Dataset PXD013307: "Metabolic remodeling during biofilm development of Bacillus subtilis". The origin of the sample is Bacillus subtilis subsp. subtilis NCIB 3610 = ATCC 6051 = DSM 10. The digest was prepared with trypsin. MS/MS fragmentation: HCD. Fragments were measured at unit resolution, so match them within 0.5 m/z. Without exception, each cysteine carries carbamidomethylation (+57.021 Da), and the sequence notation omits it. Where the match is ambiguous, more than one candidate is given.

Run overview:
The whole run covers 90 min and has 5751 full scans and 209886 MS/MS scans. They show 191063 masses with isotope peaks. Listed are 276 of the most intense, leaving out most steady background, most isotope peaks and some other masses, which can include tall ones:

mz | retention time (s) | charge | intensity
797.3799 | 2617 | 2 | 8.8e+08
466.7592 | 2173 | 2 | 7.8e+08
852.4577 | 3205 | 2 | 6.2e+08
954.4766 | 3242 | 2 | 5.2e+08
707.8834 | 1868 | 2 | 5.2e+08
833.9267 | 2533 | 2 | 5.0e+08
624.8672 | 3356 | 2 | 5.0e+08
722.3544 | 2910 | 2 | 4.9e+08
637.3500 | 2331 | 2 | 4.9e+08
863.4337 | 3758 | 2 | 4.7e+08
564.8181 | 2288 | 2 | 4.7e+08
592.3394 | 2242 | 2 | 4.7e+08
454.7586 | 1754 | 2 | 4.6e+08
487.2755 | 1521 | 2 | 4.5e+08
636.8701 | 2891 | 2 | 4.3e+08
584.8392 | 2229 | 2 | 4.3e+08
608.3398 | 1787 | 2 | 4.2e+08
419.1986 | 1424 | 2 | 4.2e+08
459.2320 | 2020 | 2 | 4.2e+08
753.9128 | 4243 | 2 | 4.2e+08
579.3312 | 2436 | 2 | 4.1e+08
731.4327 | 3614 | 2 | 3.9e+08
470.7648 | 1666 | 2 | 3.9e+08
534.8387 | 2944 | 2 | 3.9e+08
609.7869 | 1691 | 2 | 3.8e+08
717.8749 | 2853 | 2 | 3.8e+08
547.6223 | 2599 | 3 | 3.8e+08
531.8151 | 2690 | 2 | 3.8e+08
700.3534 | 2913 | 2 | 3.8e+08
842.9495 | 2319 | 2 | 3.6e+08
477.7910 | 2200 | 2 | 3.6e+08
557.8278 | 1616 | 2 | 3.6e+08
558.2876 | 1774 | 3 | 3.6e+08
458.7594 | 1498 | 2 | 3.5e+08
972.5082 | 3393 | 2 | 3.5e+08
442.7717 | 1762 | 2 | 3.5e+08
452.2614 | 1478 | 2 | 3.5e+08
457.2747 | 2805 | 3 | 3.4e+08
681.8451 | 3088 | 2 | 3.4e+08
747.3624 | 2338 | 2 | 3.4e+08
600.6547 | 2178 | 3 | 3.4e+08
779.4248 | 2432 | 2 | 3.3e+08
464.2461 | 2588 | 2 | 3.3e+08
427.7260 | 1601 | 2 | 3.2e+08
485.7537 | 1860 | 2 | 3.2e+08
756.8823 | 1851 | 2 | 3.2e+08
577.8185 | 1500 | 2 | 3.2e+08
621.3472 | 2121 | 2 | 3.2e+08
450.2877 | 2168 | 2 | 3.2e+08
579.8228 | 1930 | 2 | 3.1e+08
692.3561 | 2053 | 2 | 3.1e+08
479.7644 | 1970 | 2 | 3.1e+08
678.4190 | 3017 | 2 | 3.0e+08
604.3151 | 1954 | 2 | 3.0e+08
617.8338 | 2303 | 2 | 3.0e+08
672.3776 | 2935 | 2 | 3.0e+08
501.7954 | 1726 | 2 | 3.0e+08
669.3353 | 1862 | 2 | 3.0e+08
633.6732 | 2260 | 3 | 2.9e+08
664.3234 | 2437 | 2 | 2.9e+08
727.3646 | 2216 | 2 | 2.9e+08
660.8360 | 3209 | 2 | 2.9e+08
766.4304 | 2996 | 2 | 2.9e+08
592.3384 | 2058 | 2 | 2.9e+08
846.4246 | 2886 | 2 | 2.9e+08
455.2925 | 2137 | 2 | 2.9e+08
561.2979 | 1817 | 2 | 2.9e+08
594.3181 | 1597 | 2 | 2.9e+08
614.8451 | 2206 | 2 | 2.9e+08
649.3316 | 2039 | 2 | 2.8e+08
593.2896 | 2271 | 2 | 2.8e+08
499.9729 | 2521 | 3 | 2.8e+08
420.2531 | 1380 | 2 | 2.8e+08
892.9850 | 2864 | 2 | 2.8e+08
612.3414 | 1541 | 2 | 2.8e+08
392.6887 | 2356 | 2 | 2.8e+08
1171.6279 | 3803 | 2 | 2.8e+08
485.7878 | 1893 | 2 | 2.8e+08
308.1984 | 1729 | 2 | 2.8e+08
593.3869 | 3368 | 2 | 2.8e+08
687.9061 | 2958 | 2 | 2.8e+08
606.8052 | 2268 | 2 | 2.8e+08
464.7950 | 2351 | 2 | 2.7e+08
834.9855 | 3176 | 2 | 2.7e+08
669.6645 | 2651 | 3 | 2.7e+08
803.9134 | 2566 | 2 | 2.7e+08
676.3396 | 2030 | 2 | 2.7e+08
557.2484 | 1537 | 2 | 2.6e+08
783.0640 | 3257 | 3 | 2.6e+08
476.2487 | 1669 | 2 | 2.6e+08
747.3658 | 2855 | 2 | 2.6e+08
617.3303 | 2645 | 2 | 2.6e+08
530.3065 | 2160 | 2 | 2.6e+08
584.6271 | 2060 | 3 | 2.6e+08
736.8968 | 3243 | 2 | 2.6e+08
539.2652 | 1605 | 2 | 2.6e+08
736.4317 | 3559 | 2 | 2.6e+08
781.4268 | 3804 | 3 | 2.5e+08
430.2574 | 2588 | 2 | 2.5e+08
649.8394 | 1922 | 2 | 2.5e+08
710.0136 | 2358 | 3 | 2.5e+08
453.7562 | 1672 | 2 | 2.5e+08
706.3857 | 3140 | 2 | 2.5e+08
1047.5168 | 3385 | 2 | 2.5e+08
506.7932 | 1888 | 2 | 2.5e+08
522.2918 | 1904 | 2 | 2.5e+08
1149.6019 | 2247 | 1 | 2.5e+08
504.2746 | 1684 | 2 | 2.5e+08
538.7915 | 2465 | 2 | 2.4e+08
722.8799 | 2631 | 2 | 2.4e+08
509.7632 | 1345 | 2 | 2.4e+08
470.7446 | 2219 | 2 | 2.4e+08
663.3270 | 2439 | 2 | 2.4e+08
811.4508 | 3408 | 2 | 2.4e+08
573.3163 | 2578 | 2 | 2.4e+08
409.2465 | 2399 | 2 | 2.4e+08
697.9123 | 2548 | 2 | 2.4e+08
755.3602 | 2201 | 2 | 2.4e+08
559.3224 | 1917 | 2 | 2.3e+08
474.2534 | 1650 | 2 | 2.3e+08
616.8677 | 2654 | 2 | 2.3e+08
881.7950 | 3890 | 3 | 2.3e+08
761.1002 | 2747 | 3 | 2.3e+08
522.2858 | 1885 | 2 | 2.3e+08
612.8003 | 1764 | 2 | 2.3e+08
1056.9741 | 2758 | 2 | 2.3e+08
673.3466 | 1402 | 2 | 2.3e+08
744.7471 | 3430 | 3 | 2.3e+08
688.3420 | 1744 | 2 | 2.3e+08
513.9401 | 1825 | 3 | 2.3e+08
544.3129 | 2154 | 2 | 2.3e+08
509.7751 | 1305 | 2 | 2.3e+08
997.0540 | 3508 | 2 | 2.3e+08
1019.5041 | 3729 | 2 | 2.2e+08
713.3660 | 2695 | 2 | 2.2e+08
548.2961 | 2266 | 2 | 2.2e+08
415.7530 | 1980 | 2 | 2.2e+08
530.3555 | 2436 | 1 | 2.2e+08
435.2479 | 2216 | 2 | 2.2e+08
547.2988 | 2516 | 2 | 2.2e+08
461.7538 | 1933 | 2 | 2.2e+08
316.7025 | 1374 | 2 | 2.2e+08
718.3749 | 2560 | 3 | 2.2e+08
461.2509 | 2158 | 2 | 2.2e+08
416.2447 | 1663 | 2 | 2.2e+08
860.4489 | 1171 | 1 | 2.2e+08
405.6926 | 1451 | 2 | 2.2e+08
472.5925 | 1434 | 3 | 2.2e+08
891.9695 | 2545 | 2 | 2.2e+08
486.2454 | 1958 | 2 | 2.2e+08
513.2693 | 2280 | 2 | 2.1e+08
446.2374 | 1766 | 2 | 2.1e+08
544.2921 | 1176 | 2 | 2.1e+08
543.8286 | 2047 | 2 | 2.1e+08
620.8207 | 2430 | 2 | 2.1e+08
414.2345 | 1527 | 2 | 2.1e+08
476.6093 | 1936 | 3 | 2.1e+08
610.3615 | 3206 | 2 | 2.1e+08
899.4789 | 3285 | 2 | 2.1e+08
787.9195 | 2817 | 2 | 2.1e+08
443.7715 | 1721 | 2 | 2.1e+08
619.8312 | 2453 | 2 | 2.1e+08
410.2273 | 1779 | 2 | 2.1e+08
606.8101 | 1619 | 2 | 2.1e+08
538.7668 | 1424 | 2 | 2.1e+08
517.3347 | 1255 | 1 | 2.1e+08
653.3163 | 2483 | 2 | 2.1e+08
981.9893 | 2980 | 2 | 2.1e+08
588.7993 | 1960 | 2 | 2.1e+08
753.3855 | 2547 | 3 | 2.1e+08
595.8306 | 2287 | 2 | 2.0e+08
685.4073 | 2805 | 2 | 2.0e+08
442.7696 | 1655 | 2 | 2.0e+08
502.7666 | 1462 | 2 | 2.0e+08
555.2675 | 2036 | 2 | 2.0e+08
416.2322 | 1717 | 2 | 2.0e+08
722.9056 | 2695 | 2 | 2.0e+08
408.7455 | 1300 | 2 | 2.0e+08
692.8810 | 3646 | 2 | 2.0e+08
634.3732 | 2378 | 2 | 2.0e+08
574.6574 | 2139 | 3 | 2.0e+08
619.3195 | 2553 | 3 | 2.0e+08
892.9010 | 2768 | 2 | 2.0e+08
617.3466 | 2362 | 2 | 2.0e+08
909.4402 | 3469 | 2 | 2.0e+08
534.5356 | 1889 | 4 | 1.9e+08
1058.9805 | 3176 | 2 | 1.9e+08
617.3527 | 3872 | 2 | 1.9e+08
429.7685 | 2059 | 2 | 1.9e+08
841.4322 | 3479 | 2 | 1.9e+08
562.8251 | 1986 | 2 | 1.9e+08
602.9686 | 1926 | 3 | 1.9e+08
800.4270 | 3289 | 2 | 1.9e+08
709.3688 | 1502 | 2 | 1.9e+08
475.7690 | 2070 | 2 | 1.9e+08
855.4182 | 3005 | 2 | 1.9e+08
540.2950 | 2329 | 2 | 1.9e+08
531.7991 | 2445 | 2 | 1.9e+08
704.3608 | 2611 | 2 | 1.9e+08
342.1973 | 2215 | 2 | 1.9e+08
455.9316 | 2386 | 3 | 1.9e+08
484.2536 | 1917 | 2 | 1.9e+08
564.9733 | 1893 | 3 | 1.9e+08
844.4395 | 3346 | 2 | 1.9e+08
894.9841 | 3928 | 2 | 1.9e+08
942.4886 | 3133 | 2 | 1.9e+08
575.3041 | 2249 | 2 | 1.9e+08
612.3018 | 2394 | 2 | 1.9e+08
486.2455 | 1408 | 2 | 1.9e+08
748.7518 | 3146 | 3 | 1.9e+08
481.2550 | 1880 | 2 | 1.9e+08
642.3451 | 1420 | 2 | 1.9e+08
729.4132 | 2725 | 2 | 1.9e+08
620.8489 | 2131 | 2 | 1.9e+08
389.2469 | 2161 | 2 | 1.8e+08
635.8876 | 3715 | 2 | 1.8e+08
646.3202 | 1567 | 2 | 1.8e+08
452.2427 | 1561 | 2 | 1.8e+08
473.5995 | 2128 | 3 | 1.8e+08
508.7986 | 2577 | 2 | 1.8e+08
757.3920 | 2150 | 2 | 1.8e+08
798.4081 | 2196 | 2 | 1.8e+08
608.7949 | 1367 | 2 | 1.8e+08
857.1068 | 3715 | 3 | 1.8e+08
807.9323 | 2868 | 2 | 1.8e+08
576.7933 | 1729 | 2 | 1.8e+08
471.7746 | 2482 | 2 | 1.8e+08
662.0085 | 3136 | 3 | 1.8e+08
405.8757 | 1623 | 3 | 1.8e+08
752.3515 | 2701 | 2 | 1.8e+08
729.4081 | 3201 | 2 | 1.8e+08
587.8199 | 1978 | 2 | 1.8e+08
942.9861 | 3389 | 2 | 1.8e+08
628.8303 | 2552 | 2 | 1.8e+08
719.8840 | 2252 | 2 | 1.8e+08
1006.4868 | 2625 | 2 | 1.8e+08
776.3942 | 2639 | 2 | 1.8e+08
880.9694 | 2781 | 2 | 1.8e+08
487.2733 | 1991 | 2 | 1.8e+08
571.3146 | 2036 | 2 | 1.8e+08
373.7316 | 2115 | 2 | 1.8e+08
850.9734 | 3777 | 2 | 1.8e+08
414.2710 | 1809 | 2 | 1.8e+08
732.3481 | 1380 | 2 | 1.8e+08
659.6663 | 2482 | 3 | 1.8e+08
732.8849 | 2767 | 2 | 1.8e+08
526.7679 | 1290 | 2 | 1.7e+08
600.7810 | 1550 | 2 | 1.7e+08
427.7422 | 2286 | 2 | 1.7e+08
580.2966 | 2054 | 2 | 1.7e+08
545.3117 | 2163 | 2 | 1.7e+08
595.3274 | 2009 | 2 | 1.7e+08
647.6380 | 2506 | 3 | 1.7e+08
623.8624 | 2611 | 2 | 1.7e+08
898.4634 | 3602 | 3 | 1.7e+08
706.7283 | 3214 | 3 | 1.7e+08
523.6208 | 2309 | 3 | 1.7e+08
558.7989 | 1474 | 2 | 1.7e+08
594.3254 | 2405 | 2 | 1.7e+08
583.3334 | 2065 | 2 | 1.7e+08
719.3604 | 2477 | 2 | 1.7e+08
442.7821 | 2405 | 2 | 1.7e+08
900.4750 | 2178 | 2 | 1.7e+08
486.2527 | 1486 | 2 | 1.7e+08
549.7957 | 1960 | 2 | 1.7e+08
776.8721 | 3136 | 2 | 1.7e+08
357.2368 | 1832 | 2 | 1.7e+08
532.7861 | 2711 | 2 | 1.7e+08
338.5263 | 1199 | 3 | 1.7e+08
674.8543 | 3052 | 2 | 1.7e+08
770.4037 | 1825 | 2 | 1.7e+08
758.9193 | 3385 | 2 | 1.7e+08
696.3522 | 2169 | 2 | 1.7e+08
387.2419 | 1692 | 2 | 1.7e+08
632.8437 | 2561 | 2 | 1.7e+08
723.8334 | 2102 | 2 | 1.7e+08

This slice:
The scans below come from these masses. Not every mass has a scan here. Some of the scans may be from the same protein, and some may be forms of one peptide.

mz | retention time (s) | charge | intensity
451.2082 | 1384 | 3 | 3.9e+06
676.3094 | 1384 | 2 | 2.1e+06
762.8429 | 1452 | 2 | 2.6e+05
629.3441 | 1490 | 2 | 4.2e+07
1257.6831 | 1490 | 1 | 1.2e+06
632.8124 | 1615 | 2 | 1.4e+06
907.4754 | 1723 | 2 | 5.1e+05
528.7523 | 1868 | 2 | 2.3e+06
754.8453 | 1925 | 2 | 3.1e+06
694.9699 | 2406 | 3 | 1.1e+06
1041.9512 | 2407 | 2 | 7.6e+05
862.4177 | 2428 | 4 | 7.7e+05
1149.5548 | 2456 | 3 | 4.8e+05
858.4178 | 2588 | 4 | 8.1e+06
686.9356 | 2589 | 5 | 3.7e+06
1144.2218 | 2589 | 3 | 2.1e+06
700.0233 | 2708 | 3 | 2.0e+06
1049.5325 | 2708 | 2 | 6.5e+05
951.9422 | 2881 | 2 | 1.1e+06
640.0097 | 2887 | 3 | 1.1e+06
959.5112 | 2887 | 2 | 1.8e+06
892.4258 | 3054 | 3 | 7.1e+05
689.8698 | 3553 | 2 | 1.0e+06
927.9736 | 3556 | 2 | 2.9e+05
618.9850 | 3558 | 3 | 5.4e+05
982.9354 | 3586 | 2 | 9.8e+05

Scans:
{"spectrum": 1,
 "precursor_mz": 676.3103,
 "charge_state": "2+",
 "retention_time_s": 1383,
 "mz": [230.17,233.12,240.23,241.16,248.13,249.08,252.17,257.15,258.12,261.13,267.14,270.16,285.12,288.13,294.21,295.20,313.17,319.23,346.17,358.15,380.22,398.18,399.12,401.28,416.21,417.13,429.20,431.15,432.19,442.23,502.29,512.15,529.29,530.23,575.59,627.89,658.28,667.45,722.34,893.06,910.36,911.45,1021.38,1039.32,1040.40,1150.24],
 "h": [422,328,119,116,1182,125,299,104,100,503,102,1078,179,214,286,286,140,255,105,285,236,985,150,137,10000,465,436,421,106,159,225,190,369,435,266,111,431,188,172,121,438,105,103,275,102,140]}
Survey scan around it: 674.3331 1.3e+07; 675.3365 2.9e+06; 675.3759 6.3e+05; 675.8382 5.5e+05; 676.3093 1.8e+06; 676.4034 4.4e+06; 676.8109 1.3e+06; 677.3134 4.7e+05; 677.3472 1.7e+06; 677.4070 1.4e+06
Matched peaks: 294.21 -> y2; 431.15 -> y3; 910.36 -> y7; 1039.32 -> y8; 432.19 -> y3 isotope; 911.45 -> y7 isotope
Matches:
1. PSQEGMYQHFK (confidence 0.90)

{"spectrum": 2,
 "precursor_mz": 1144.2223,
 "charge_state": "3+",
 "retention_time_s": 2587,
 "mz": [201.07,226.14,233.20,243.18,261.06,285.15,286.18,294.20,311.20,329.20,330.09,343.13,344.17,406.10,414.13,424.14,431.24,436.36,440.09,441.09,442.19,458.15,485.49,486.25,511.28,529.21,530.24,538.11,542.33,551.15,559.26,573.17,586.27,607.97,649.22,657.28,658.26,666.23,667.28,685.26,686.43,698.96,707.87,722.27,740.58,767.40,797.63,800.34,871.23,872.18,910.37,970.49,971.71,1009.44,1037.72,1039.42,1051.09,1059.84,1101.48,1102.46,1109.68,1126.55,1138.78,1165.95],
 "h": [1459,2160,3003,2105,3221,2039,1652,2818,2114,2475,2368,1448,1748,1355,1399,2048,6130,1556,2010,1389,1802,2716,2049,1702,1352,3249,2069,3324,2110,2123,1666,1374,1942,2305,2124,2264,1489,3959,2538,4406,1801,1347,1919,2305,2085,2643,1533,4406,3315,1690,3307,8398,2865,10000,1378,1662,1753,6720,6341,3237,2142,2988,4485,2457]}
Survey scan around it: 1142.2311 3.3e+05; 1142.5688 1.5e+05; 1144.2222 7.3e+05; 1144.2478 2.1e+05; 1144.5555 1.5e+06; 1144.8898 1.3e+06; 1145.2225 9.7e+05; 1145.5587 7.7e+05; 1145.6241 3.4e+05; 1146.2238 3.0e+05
Against scan 1, this peptide measures about 2079.04 Da heavier. The peaks in common include scan 1's y2, y3, y7 and y8.
Matched peaks: 294.20 -> y2; 431.24 -> y3; 559.26 -> y4; 722.27 -> y5; 910.37 -> y7; 1039.42 -> y8; 1009.44 -> y16(2+); 1059.84 -> y17(2+); 329.20 -> b3; 458.15 -> b4; 529.21 -> b5; 586.27 -> b6; 685.26 -> b7; 343.13 -> b7(2+); 800.34 -> b8; 871.23 -> b9; 436.36 -> b9(2+); 970.49 -> b10; 1101.48 -> b11; 551.15 -> b11(2+); 607.97 -> b12(2+); 707.87 -> b14(2+); 414.13 -> y3-17; 311.20 -> b3-18; 440.09 -> b4-18; 657.28 -> b13(2+) or a7; 686.43 -> b7 isotope; 872.18 -> b9 isotope; 1102.46 -> b11 isotope
Matches:
1. KAEEAGVDAVMLVTPYYNKPSQEGMYQHFK (confidence 0.99)

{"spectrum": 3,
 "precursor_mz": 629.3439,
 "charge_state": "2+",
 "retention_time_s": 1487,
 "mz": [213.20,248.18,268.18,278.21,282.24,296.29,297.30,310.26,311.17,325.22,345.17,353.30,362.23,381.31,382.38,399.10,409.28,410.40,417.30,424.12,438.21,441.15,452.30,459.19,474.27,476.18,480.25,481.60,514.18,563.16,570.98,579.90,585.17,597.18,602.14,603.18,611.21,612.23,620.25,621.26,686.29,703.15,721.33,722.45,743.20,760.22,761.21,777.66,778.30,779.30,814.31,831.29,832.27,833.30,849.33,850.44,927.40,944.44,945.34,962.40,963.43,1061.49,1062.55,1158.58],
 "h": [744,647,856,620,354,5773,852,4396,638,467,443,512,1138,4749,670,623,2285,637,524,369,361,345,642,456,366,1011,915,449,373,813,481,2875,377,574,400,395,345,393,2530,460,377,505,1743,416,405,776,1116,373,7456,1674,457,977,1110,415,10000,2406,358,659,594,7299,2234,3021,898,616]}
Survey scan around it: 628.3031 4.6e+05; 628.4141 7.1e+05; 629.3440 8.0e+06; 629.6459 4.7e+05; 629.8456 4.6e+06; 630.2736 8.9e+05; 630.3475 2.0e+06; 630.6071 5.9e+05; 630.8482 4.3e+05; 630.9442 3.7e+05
Matched peaks: 248.18 -> y2; 362.23 -> y3; 476.18 -> y4; 563.16 -> y5; 721.33 -> y7; 778.30 -> y8; 849.33 -> y9; 962.40 -> y10; 1061.49 -> y11; 1158.58 -> y12; 579.90 -> y12(2+); 296.29 -> b3; 409.28 -> b4; 480.25 -> b5; 345.17 -> y3-17; 459.19 -> y4-17; 602.14 -> y6-18; 760.22 -> y8-18; 761.21 -> y8-17; 831.29 -> y9-18; 832.27 -> y9-17; 944.44 -> y10-18; 278.21 -> b3-18; 268.18 -> a3; 452.30 -> a5; 410.40 -> b4 isotope; 722.45 -> y7 isotope; 779.30 -> y8 isotope; 833.30 -> y9-17 isotope; 850.44 -> y9 isotope; 963.43 -> y10 isotope; 1062.55 -> y11 isotope
Matches:
1. VPVIAGTGSNNTK (confidence 0.99)

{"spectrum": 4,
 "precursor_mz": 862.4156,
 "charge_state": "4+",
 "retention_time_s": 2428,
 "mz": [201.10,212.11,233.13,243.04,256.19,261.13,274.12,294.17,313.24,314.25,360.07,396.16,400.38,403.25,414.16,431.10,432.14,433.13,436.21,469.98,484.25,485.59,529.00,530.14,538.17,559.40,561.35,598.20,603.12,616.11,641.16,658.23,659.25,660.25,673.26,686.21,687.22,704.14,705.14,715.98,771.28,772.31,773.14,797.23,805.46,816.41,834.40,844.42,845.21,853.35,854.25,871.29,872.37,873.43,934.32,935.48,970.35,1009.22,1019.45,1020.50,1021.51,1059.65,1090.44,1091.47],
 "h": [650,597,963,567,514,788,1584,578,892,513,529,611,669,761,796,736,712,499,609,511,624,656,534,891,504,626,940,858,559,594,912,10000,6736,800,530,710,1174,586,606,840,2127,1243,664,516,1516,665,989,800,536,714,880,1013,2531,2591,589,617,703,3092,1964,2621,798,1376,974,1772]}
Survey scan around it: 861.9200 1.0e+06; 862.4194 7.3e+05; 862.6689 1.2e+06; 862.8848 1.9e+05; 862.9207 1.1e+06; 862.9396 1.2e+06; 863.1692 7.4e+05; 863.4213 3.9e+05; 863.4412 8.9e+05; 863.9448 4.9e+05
Against scan 2, this peptide measures about 15.99 Da heavier. Recurring here: scan 2's b9, b10, y2, y3, y16(2+) and y17(2+). Moved by the same mass, divided by the ion's charge: scan 2's b14(2+) to 715.98.
Matched peaks: 294.17 -> y2; 431.10 -> y3; 1009.22 -> y16(2+); 1059.65 -> y17(2+); 871.29 -> b9; 970.35 -> b10; 715.98 -> b14(2+); 414.16 -> y3-17
Matches:
1. KAEEAGVDAVM[+15.9949]LVTPYYNKPSQEGMYQHFK (confidence 0.90)

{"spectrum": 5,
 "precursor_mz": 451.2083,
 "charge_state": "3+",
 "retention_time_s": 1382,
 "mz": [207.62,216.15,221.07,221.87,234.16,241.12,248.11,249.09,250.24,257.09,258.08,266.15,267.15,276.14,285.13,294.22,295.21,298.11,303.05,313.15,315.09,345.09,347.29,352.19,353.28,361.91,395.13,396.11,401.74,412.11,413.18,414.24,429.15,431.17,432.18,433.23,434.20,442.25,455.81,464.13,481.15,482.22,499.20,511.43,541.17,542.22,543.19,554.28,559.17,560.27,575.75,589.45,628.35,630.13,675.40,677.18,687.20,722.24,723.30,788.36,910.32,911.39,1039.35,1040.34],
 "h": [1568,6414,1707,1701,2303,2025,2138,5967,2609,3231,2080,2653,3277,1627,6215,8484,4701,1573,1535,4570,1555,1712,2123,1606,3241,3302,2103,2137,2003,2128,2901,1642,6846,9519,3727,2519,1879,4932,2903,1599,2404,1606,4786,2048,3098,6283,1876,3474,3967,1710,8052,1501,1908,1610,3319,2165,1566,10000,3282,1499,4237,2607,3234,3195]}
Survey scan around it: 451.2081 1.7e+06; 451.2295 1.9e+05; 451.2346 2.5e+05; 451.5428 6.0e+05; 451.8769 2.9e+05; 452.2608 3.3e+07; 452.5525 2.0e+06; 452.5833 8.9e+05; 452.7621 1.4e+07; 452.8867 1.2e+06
Same neutral mass as scan 1, at another charge and at about the same time. Recurring here: that scan's y2, y3, y7 and y8.
Matched peaks: 294.22 -> y2; 431.17 -> y3; 216.15 -> y3(2+); 559.17 -> y4; 722.24 -> y5; 361.91 -> y5(2+); 910.32 -> y7; 455.81 -> y7(2+); 1039.35 -> y8; 347.29 -> y8(3+); 313.15 -> b3; 442.25 -> b4; 499.20 -> b5; 630.13 -> b6; 276.14 -> y2-18; 541.17 -> y4-18; 481.15 -> b5-18; 241.12 -> b5-18(2+); 285.13 -> a3; 432.18 -> y3 isotope; 560.27 -> y4 isotope; 723.30 -> y5 isotope; 911.39 -> y7 isotope
Matches:
1. PSQEGMYQHFK (confidence 0.99)

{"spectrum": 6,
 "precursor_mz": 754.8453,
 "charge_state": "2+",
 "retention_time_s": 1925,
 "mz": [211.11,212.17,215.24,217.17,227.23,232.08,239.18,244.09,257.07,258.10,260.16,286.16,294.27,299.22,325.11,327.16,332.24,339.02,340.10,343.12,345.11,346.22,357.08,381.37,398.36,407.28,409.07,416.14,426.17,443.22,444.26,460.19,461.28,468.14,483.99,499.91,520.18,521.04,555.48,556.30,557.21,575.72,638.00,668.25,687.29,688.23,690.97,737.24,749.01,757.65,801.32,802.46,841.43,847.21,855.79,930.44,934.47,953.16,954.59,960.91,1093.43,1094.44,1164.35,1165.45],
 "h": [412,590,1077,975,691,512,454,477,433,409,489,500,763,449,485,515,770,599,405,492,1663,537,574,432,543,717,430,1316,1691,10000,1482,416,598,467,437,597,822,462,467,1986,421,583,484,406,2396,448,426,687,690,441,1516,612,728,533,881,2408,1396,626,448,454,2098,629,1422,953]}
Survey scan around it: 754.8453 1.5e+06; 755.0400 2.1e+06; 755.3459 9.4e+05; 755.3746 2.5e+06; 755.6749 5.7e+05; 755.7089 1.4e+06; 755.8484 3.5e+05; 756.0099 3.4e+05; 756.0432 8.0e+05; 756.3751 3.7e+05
Matched peaks: 232.08 -> y2; 443.22 -> y4; 556.30 -> y5; 687.29 -> y6; 801.32 -> y7; 930.44 -> y8; 1093.43 -> y9; 1164.35 -> y10; 217.17 -> b2; 345.11 -> b3; 416.14 -> b4; 426.17 -> y4-17; 327.16 -> b3-18; 444.26 -> y4 isotope; 557.21 -> y5 isotope; 688.23 -> y6 isotope; 802.46 -> y7 isotope; 1094.44 -> y9 isotope; 1165.45 -> y10 isotope
Matches:
1. SEQAYENMIPNGR (confidence 0.99)

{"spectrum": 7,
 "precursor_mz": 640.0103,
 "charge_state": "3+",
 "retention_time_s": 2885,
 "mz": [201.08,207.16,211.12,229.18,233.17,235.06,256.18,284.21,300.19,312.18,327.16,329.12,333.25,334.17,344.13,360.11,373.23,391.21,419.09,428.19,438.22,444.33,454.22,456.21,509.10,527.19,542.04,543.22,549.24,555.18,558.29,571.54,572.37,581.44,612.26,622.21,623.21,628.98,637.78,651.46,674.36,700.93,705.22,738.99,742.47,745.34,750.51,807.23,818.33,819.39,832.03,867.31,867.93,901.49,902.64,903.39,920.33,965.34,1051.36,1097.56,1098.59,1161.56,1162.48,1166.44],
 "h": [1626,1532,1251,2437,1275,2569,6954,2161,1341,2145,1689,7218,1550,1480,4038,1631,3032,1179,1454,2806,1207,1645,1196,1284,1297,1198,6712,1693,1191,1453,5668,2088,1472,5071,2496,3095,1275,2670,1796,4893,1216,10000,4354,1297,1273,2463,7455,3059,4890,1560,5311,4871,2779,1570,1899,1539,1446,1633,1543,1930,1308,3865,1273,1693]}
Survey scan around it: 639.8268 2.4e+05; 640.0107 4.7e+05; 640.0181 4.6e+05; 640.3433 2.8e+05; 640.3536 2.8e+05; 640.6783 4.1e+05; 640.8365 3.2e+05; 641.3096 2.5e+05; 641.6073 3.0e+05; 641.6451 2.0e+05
Matched peaks: 329.12 -> y3; 428.19 -> y4; 542.04 -> y5; 705.22 -> y6; 818.33 -> y7; 965.34 -> y8; 1161.56 -> y10; 581.44 -> y10(2+); 637.78 -> y11(2+); 832.03 -> y15(2+); 867.31 -> y16(2+); 256.18 -> b3; 327.16 -> b4; 456.21 -> b5; 312.18 -> y3-17; 438.22 -> b5-18; 543.22 -> y5 isotope; 819.39 -> y7 isotope; 1162.48 -> y10 isotope
Matches:
1. AIAAETSLPVM[+15.9949]LYNVPGR (confidence 0.99)

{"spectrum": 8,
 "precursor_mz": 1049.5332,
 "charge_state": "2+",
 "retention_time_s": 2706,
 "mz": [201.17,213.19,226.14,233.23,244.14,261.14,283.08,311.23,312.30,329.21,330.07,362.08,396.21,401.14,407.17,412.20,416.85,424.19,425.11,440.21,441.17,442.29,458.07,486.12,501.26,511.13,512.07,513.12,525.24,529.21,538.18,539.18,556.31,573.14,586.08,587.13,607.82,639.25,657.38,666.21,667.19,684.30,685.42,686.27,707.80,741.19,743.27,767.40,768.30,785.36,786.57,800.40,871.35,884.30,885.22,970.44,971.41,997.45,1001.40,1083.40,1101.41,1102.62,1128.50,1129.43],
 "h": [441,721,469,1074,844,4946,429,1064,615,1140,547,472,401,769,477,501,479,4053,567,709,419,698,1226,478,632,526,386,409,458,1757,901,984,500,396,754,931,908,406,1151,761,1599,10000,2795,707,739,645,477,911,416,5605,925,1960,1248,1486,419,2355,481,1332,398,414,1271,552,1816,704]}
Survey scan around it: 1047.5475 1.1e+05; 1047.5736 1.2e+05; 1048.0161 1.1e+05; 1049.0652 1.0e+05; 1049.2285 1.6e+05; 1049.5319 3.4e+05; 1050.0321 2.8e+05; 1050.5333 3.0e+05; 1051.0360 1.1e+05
Relative to scan 2, the neutral mass is about 1332.59 Da lighter. Shared peaks include that scan's b3, b4, b5, b8, b9, b10, b11 and b12(2+).
Matched peaks: 261.14 -> y2; 424.19 -> y3; 587.13 -> y4; 684.30 -> y5; 785.36 -> y6; 884.30 -> y7; 997.45 -> y8; 1128.50 -> y9; 329.21 -> b3; 458.07 -> b4; 529.21 -> b5; 800.40 -> b8; 871.35 -> b9; 970.44 -> b10; 1101.41 -> b11; 607.82 -> b12(2+); 244.14 -> y2-17; 407.17 -> y3-17; 666.21 -> y5-18; 767.40 -> y6-18; 311.23 -> b3-18; 440.21 -> b4-18; 511.13 -> b5-18; 1083.40 -> b11-18; 501.26 -> a5; 657.38 -> a7 or b13(2+); 667.19 -> y5-17 or b7-18; 425.11 -> y3 isotope; 885.22 -> y7 isotope; 971.41 -> b10 isotope; 1129.43 -> y9 isotope
Matches:
1. KAEEAGVDAVMLVTPYYNK (confidence 0.99)

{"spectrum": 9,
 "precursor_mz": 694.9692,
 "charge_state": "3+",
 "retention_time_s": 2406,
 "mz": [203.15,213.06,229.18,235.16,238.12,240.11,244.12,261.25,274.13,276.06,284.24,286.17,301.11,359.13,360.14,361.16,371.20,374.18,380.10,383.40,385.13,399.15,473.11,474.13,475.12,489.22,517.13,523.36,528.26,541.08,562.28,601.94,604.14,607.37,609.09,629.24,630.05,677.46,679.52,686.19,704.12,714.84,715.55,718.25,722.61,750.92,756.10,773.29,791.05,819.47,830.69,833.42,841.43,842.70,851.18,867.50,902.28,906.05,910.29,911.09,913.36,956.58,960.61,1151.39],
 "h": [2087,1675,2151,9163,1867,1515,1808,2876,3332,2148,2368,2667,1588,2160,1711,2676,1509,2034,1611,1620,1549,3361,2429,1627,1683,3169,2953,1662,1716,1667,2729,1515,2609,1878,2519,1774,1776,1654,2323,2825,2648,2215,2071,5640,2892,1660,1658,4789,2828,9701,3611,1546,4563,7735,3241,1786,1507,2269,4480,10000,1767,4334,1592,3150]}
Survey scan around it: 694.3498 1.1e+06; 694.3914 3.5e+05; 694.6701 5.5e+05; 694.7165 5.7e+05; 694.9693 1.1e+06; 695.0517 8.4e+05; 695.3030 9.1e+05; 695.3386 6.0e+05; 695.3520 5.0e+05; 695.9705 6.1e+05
Matched peaks: 361.16 -> y3; 489.22 -> y4; 604.14 -> y5; 718.25 -> y6; 819.47 -> y7; 203.15 -> b2; 541.08 -> b5; 704.12 -> b6; 851.18 -> b7; 1151.39 -> b9; 286.17 -> y2-18; 686.19 -> b6-18
Matches:
1. DSSNHYFWNITNDQGER (confidence 0.99)

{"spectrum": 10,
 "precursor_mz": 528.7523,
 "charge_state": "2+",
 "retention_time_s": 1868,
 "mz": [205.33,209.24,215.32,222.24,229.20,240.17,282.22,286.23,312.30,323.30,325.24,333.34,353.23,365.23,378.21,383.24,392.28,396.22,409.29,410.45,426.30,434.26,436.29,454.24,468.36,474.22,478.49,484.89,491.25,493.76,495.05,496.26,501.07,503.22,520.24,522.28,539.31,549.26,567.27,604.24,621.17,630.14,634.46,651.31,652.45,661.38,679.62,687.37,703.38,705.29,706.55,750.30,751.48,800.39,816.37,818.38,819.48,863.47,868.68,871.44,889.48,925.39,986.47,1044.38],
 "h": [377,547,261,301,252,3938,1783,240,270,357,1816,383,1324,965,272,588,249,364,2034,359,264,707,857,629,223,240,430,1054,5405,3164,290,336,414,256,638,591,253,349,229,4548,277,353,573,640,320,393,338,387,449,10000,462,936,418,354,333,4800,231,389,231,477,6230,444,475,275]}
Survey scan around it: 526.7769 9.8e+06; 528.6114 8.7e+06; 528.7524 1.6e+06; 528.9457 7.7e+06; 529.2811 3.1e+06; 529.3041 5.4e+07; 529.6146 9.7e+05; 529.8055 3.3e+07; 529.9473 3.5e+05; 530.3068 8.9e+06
Matched peaks: 503.22 -> y4; 634.46 -> y5; 705.29 -> y6; 353.23 -> y6(2+); 925.39 -> y8; 687.37 -> y6-18
Matches:
1. MGYAMTNIR (confidence 0.90)

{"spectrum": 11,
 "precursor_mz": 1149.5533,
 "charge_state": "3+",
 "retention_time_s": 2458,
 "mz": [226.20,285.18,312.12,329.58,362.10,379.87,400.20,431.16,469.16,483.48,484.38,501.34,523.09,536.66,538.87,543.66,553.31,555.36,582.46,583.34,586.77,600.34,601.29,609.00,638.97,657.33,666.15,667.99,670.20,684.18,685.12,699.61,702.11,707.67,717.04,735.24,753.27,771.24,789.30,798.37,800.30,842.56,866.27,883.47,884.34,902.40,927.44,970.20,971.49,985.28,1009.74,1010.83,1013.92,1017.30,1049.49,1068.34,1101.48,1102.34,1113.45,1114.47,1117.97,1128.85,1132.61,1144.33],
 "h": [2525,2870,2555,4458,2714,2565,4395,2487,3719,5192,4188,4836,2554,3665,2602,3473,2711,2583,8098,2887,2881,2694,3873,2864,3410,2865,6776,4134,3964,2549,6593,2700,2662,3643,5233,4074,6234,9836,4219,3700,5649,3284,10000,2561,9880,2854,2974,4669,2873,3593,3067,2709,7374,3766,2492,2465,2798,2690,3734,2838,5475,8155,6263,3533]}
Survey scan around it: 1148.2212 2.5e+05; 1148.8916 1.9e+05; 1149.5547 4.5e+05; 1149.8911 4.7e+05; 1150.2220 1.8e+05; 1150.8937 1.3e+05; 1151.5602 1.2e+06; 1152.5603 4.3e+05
Against scan 2, this peptide measures about 15.99 Da heavier. Recurring here: scan 2's b7, b8, b10, b11, b14(2+) and y3. Shifted by that mass, divided by the ion's charge: scan 2's y16(2+) to 1017.30.
Matched peaks: 431.16 -> y3; 684.18 -> y11(2+); 1017.30 -> y16(2+); 685.12 -> b7; 800.30 -> b8; 970.20 -> b10; 1101.48 -> b11; 707.67 -> b14(2+); 1132.61 -> b21(2+); 312.12 -> b3-17
Matches:
1. KAEEAGVDAVMLVTPYYNKPSQEGM[+15.9949]YQHFK (confidence 0.90)

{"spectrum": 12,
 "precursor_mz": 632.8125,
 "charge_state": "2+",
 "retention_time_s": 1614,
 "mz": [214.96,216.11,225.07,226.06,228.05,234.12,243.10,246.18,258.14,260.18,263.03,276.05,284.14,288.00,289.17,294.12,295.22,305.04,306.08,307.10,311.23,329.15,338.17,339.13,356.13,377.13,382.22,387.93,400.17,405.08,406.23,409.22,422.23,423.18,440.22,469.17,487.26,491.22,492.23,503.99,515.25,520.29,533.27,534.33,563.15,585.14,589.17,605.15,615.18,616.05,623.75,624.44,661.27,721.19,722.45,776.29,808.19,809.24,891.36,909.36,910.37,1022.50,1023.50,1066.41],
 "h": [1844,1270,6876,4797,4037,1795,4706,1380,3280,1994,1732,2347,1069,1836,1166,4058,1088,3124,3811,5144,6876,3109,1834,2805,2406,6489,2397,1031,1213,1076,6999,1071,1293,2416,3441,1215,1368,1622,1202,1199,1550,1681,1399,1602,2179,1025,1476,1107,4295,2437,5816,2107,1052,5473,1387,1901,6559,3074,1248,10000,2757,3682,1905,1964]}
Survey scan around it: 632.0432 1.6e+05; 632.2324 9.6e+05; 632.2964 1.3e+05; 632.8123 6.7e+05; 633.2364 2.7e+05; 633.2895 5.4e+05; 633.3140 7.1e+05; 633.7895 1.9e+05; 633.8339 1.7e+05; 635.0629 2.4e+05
Matched peaks: 276.05 -> y2; 377.13 -> y3; 563.15 -> y4; 721.19 -> y6; 808.19 -> y7; 909.36 -> y8; 1022.50 -> y9; 243.10 -> b2; 356.13 -> b3; 891.36 -> y8-18; 225.07 -> b2-18; 338.17 -> b3-18; 339.13 -> b3-17; 440.22 -> b4-17; 214.96 -> a2; 623.75 -> prec-18(2+); 809.24 -> y7 isotope; 910.37 -> y8 isotope; 1023.50 -> y9 isotope
Matches:
1. QNITSGTWTEK (confidence 0.99)

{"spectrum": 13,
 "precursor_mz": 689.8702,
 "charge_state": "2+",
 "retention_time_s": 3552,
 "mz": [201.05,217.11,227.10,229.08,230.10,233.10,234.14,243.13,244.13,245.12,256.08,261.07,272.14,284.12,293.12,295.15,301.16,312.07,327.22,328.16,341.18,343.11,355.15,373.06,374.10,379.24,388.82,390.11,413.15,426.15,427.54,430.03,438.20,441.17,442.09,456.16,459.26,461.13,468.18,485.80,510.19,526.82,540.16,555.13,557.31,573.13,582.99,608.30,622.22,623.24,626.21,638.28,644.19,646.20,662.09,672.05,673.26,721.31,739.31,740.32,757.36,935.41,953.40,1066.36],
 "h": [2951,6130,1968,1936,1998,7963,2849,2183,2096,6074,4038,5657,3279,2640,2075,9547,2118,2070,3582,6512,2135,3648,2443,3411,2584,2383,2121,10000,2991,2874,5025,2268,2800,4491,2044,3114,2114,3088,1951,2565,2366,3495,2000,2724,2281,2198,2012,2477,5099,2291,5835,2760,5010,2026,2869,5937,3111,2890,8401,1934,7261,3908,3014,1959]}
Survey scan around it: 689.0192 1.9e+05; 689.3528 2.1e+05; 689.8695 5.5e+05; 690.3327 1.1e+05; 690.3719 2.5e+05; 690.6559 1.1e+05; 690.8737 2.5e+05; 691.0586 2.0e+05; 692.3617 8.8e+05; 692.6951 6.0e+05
Against scan 7, this peptide measures about 539.28 Da lighter. Recurring here: scan 7's b3, b4 and b5. Shifted by that mass: that scan's y8 to 426.15 (y3 here), y10 to 622.22 (y5 here).
Matched peaks: 295.15 -> y2; 426.15 -> y3; 622.22 -> y5; 256.08 -> b3; 327.22 -> b4; 456.16 -> b5; 557.31 -> b6; 644.19 -> b7; 757.36 -> b8; 953.40 -> b10; 438.20 -> b5-18; 626.21 -> b7-18; 739.31 -> b8-18; 935.41 -> b10-18; 623.24 -> y5 isotope; 740.32 -> b8-18 isotope
Matches:
1. AIAAETSLPVMLY (confidence 0.99)

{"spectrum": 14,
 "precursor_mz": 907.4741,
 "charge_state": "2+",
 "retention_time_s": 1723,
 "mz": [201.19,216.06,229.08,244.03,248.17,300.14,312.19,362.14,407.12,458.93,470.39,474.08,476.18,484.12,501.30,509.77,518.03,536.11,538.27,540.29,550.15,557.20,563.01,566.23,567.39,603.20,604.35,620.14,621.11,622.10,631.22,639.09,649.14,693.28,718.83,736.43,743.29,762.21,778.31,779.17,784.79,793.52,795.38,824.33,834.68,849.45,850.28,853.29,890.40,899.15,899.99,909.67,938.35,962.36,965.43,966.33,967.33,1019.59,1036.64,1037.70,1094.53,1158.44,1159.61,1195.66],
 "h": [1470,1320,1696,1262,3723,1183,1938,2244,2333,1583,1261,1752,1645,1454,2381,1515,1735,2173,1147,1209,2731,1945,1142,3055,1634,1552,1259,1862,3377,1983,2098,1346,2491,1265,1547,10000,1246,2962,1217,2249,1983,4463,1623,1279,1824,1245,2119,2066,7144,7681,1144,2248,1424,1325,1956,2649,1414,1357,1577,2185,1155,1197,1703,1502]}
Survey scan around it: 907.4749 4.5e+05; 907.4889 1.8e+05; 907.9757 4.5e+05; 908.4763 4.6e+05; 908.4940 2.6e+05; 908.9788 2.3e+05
Relative to scan 3, the neutral mass is about 556.26 Da heavier. The peaks in common include scan 3's y2, y3, y4, y8, y9, y10 and y12. Shifted by that mass: that scan's b4 to 965.43 (b9 here), b5 to 1036.64 (b10 here).
Matched peaks: 248.17 -> y2; 362.14 -> y3; 476.18 -> y4; 620.14 -> y6; 778.31 -> y8; 849.45 -> y9; 962.36 -> y10; 1158.44 -> y12; 793.52 -> y16(2+); 229.08 -> b2; 557.20 -> b5; 965.43 -> b9; 1036.64 -> b10; 603.20 -> y6-17; 540.29 -> b5-17; 1019.59 -> b10-17; 201.19 -> a2; 824.33 -> a8
Matches:
1. EVN[+0.9840]GRVPVIAGTGSNNTK (confidence 0.65)

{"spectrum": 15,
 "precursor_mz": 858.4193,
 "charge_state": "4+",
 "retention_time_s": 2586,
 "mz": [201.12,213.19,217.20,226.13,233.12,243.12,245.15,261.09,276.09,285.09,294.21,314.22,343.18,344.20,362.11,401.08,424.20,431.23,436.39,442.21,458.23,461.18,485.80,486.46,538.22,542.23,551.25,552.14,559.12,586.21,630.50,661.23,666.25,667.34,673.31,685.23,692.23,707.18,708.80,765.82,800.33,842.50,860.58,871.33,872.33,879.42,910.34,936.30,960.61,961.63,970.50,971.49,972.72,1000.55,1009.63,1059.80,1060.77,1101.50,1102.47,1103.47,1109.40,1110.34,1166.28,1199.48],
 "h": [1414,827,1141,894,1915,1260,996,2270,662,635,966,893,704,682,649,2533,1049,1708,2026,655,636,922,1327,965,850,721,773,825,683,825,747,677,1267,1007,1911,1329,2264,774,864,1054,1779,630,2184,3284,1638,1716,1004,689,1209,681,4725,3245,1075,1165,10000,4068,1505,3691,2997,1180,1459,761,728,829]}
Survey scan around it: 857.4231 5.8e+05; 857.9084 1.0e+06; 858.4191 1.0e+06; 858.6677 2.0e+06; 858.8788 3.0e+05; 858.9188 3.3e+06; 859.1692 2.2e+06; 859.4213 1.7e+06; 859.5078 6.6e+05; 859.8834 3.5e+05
The same neutral mass as scan 2, at another charge and at about the same time. Recurring here: scan 2's b10, b11, b11(2+), y2, y3, y4, y7 and y17(2+).
Matched peaks: 294.21 -> y2; 431.23 -> y3; 559.12 -> y4; 362.11 -> y5(2+); 910.34 -> y7; 960.61 -> y15(2+); 1059.80 -> y17(2+); 1109.40 -> y18(2+); 458.23 -> b4; 586.21 -> b6; 685.23 -> b7; 343.18 -> b7(2+); 800.33 -> b8; 871.33 -> b9; 436.39 -> b9(2+); 970.50 -> b10; 485.80 -> b10(2+); 1101.50 -> b11; 551.25 -> b11(2+); 276.09 -> y2-18; 542.23 -> y4-17; 872.33 -> b9 isotope; 971.49 -> b10 isotope; 1102.47 -> b11 isotope
Matches:
1. KAEEAGVDAVMLVTPYYNKPSQEGMYQHFK (confidence 0.99)

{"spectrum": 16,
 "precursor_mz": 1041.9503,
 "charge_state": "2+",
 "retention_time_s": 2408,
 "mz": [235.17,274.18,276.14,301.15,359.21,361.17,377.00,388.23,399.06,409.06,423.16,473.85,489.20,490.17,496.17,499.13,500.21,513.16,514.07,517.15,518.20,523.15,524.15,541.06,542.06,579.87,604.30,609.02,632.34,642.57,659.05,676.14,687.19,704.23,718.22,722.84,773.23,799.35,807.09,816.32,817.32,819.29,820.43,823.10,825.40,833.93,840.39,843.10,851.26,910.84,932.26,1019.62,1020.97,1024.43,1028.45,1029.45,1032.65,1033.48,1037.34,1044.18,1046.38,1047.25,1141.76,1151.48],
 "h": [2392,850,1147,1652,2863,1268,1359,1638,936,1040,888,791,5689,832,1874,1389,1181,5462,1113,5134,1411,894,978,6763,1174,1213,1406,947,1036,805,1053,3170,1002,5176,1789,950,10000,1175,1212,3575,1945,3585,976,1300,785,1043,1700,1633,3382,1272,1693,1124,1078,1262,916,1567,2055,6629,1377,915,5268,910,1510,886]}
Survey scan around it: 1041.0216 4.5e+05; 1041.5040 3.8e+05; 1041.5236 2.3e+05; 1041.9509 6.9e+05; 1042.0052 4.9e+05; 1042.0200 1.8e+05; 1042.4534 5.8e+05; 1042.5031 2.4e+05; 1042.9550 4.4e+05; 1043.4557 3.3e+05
The same neutral mass as scan 9, at another charge and at about the same time. The peaks in common include that scan's b6, b7, b9, y3, y4, y5, y6 and y7.
Matched peaks: 361.17 -> y3; 489.20 -> y4; 604.30 -> y5; 718.22 -> y6; 819.29 -> y7; 1046.38 -> y9; 840.39 -> y13(2+); 541.06 -> b5; 704.23 -> b6; 851.26 -> b7; 1037.34 -> b8; 1151.48 -> b9; 1028.45 -> y9-18; 523.15 -> b5-18; 524.15 -> b5-17; 687.19 -> b6-17; 513.16 -> a5; 490.17 -> y4 isotope; 542.06 -> b5 isotope; 820.43 -> y7 isotope; 1047.25 -> y9 isotope
Matches:
1. DSSNHYFWNITNDQGER (confidence 0.99)

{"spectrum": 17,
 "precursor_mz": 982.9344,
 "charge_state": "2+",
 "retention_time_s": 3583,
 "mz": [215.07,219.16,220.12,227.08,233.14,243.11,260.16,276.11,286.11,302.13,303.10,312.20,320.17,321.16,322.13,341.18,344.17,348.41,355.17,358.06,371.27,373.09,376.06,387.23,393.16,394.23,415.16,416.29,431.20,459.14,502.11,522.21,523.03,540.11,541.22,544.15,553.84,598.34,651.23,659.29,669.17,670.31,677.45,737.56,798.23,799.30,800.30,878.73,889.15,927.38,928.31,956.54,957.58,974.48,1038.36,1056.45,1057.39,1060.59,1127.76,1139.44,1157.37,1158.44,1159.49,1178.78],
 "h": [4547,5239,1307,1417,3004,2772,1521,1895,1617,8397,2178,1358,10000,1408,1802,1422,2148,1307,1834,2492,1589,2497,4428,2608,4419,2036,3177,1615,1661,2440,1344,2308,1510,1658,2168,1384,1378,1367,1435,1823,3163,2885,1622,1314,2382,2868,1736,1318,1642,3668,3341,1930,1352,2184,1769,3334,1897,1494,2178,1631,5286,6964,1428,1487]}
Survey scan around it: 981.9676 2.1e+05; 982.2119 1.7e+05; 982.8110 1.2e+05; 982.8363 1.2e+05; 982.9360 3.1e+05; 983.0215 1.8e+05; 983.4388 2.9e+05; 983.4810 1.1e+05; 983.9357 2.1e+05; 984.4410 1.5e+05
Matched peaks: 322.13 -> y2; 393.16 -> y3; 522.21 -> y4; 669.17 -> y5; 798.23 -> y6; 927.38 -> y7; 1056.45 -> y8; 1157.37 -> y9; 219.16 -> b2; 320.17 -> b3; 677.45 -> b6; 1038.36 -> b9; 651.23 -> y5-18; 302.13 -> b3-18; 415.16 -> b4-18; 544.15 -> b5-18; 659.29 -> b6-18; 1139.44 -> y9-18 or a10; 1057.39 -> y8 isotope
Matches:
1. AFTLEDMTEEEFEAFR (confidence 0.99)

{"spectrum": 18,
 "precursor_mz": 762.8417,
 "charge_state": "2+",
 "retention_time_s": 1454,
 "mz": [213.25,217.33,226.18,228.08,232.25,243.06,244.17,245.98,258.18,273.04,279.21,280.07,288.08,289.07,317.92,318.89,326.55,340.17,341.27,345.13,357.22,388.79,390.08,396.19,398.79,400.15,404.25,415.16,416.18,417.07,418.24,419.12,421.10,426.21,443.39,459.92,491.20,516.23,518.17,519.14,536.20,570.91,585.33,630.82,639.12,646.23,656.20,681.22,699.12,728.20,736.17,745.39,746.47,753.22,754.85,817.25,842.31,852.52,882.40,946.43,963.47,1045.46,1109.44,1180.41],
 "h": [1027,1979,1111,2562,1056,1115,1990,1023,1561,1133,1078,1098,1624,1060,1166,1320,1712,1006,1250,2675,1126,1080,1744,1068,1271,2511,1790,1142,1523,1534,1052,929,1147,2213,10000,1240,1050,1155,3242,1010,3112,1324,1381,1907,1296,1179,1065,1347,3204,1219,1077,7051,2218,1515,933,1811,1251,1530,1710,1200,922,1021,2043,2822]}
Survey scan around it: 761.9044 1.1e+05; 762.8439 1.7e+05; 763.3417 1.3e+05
Compared with scan 6, the neutral mass is about 15.99 Da heavier. Shared peaks include that scan's b3, b4, y2 and y4. Shifted by that mass: scan 6's y7 to 817.25, y8 to 946.43, y9 to 1109.44, y10 to 1180.41.
Matched peaks: 232.25 -> y2; 443.39 -> y4; 817.25 -> y7; 946.43 -> y8; 1109.44 -> y9; 1180.41 -> y10; 345.13 -> b3; 416.18 -> b4; 426.21 -> y4-17
Matches:
1. SEQAYENM[+15.9949]IPNGR (confidence 0.99)

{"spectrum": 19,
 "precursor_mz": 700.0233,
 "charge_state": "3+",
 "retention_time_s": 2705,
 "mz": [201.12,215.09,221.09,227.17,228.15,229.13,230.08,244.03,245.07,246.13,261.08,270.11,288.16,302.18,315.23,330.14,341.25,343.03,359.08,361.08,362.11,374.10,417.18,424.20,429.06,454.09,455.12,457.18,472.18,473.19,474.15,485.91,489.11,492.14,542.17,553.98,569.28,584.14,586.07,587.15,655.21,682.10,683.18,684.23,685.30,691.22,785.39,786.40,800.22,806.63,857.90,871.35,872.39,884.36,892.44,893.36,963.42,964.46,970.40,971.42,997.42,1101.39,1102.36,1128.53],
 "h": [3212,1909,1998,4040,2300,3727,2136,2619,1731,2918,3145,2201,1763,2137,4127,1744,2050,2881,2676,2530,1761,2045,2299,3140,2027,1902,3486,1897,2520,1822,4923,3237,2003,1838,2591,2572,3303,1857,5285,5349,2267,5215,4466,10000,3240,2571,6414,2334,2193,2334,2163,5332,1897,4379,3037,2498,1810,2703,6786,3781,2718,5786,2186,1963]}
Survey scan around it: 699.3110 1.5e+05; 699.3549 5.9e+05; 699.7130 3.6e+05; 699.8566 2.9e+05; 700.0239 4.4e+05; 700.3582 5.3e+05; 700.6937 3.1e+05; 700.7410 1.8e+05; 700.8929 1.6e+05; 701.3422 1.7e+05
The same neutral mass as scan 8, at another charge and at about the same time. Recurring here: that scan's b11, y2, y3, y4, y5, y7, y8 and y9.
Matched peaks: 261.08 -> y2; 424.20 -> y3; 587.15 -> y4; 684.23 -> y5; 884.36 -> y7; 997.42 -> y8; 1128.53 -> y9; 586.07 -> b6; 800.22 -> b8; 871.35 -> b9; 970.40 -> b10; 485.91 -> b10(2+); 1101.39 -> b11; 244.03 -> y2-17; 542.17 -> b11-18(2+); 343.03 -> b7(2+) or y5(2+); 785.39 -> y6 or y14(2+); 872.39 -> b9 isotope; 971.42 -> b10 isotope; 1102.36 -> b11 isotope
Matches:
1. KAEEAGVDAVMLVTPYYNK (confidence 0.99)

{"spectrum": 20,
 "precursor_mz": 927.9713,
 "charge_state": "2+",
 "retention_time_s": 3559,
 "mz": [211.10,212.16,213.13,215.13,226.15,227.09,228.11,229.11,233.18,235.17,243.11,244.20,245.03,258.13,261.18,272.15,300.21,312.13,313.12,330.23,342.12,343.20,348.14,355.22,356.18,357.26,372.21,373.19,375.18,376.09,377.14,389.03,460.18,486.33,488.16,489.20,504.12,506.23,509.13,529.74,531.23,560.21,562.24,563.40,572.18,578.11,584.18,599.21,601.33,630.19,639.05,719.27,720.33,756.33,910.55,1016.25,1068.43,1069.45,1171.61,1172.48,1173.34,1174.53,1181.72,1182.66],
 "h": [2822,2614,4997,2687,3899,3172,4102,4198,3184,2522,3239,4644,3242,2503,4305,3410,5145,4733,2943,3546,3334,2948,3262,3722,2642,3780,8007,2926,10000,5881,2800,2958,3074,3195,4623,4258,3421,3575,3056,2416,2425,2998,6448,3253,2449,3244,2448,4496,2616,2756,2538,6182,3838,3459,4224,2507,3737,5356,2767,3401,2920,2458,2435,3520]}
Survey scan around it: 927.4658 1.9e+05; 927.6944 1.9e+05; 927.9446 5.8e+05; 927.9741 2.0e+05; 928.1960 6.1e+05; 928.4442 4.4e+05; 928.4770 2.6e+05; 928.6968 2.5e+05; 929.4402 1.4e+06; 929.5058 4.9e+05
Matched peaks: 372.21 -> y3; 509.13 -> y4; 719.27 -> y6; 1068.43 -> y9; 1181.72 -> y10; 375.18 -> b3; 488.16 -> b4; 258.13 -> y2-17; 373.19 -> y3 isotope
Matches:
1. MGWLWLYADPLHPQK (confidence 0.98)

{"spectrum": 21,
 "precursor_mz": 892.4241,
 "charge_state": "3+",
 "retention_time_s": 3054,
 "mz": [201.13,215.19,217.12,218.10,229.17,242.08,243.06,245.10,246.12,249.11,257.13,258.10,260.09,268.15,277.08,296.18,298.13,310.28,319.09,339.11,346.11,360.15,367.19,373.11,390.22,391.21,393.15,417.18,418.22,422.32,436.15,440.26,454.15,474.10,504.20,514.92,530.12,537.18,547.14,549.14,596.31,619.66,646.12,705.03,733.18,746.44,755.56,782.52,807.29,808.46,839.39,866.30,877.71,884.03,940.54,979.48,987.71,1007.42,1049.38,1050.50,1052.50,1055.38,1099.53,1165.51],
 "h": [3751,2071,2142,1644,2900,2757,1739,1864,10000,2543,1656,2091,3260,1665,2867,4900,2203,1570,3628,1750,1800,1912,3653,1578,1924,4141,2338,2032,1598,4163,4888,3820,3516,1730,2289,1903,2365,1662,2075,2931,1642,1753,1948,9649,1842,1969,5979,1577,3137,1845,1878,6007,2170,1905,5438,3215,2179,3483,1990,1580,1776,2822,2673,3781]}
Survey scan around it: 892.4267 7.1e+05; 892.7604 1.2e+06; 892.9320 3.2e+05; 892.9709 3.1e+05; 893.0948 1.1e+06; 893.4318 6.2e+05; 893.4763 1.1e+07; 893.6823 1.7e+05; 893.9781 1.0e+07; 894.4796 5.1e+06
Matched peaks: 422.32 -> y3; 537.18 -> y4; 807.29 -> y7; 1049.38 -> y9; 705.03 -> y12(2+); 755.56 -> y13(2+); 504.20 -> y13(3+); 877.71 -> y15(2+); 1007.42 -> y18(2+); 246.12 -> b2; 393.15 -> b3; 257.13 -> y2-18; 258.10 -> y2-17; 229.17 -> b2-17; 547.14 -> b5-17; 808.46 -> y7 isotope; 1050.50 -> y9 isotope
Matches:
1. MNFGNVSTAMITPFDNKGNVDFQK (confidence 0.90)

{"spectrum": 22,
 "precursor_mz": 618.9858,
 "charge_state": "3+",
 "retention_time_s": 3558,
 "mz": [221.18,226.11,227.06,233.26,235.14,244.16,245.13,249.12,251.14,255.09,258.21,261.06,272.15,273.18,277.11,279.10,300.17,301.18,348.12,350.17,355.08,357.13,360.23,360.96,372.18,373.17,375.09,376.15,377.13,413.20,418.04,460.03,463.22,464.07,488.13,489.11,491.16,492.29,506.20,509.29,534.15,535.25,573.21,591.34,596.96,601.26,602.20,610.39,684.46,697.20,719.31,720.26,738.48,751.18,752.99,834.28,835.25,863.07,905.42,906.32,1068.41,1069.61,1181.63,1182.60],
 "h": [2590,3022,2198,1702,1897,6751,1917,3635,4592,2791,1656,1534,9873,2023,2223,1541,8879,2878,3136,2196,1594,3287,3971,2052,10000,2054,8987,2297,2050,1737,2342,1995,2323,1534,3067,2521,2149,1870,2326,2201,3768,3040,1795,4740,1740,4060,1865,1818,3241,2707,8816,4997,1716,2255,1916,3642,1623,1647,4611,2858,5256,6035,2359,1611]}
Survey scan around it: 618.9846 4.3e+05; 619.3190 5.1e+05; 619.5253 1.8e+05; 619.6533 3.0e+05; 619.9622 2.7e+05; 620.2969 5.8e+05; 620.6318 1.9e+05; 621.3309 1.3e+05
Same neutral mass as scan 20, in a different charge state and at about the same time. Shared peaks include that scan's b3, b4, y3, y4, y6, y9 and y10.
Matched peaks: 372.18 -> y3; 509.29 -> y4; 255.09 -> y4(2+); 719.31 -> y6; 360.23 -> y6(2+); 418.04 -> y7(2+); 905.42 -> y8; 1068.41 -> y9; 1181.63 -> y10; 591.34 -> y10(2+); 684.46 -> y11(2+); 375.09 -> b3; 488.13 -> b4; 355.08 -> y3-17; 491.16 -> y4-18; 357.13 -> y9(3+) or b3-18; 834.28 -> y7 or y13(2+); 373.17 -> y3 isotope; 376.15 -> b3 isotope; 720.26 -> y6 isotope; 906.32 -> y8 isotope; 1182.60 -> y10 isotope
Matches:
1. MGWLWLYADPLHPQK (confidence 0.99)

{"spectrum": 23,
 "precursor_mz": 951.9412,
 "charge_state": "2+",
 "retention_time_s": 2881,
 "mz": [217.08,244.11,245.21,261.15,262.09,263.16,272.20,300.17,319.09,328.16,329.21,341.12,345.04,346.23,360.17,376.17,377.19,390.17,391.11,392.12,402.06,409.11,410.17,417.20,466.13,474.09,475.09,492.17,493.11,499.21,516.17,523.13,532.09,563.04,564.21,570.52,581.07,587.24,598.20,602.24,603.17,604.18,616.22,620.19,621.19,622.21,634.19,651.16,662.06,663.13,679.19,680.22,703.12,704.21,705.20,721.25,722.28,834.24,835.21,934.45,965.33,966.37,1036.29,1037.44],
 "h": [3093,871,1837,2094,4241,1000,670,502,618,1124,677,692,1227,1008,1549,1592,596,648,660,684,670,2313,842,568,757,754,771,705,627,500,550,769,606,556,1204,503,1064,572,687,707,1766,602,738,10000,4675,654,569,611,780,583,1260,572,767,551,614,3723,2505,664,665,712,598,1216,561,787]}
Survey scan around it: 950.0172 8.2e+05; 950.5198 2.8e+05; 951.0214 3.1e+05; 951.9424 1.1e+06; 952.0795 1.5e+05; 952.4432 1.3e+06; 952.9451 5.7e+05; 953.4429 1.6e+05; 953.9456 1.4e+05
Matched peaks: 261.15 -> y2; 376.17 -> y3; 523.13 -> y4; 620.19 -> y5; 721.25 -> y6; 262.09 -> b2; 409.11 -> b3; 466.13 -> b4; 679.19 -> b6; 602.24 -> y5-18; 603.17 -> y5-17; 391.11 -> b3-18; 392.12 -> b3-17; 651.16 -> a6; 244.11 -> y2-17 or b2-18; 410.17 -> b3 isotope; 604.18 -> y5-17 isotope; 621.19 -> y5 isotope; 680.22 -> b6 isotope
Matches:
1. M[+15.9949]NFGNVSTAMITPFDNK (confidence 0.99)

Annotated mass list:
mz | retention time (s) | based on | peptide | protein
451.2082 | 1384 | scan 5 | PSQEGMYQHFK | dapA
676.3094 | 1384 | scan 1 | PSQEGMYQHFK | dapA
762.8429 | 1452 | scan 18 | SEQAYENM[+15.9949]IPNGR | ydgE
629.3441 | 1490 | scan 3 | VPVIAGTGSNNTK | dapA
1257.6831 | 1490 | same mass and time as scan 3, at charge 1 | VPVIAGTGSNNTK | dapA
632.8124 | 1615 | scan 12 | QNITSGTWTEK | ydgE
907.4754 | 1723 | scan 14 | EVN[+0.9840]GRVPVIAGTGSNNTK (uncertain) | dapA, if the peptide is right
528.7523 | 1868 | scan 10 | MGYAMTNIR | ydgE
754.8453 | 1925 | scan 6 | SEQAYENMIPNGR | ydgE
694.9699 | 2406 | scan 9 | DSSNHYFWNITNDQGER | ydgE
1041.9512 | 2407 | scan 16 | DSSNHYFWNITNDQGER | ydgE
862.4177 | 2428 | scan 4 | KAEEAGVDAVM[+15.9949]LVTPYYNKPSQEGMYQHFK | dapA
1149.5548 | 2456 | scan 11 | KAEEAGVDAVMLVTPYYNKPSQEGM[+15.9949]YQHFK | dapA
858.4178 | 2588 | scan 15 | KAEEAGVDAVMLVTPYYNKPSQEGMYQHFK | dapA
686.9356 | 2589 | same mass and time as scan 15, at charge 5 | KAEEAGVDAVMLVTPYYNKPSQEGMYQHFK | dapA
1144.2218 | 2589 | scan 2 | KAEEAGVDAVMLVTPYYNKPSQEGMYQHFK | dapA
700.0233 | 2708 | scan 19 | KAEEAGVDAVMLVTPYYNK | dapA
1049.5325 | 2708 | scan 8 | KAEEAGVDAVMLVTPYYNK | dapA
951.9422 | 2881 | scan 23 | M[+15.9949]NFGNVSTAMITPFDNK | dapA
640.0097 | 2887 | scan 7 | AIAAETSLPVM[+15.9949]LYNVPGR | dapA
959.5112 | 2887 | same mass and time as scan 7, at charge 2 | AIAAETSLPVM[+15.9949]LYNVPGR | dapA
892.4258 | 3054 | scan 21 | MNFGNVSTAMITPFDNKGNVDFQK | dapA
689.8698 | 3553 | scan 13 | AIAAETSLPVMLY | dapA
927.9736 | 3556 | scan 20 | MGWLWLYADPLHPQK | ydgE
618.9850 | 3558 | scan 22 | MGWLWLYADPLHPQK | ydgE
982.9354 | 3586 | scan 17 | AFTLEDMTEEEFEAFR | ydgE

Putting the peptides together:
- Scans 1, 2, 3, 4, 5, 7, 8, 11, 13, 15, 19, 21 and 23: 8 peptides of 4-hydroxy-tetrahydrodipicolinate synthase (dapA, Q04796). These scans cover residues 1-24, 72-84 and 92-139 of its 290 residues. Scan 14 may belong here too.
- Scans 6, 9, 10, 12, 16, 17, 18, 20 and 22: 6 peptides of Uncharacterized N-acetyltransferase YdgE (ydgE, P96703). These scans cover residues 2-17, 27-37, 43-87 and 143-151 of its 157 residues.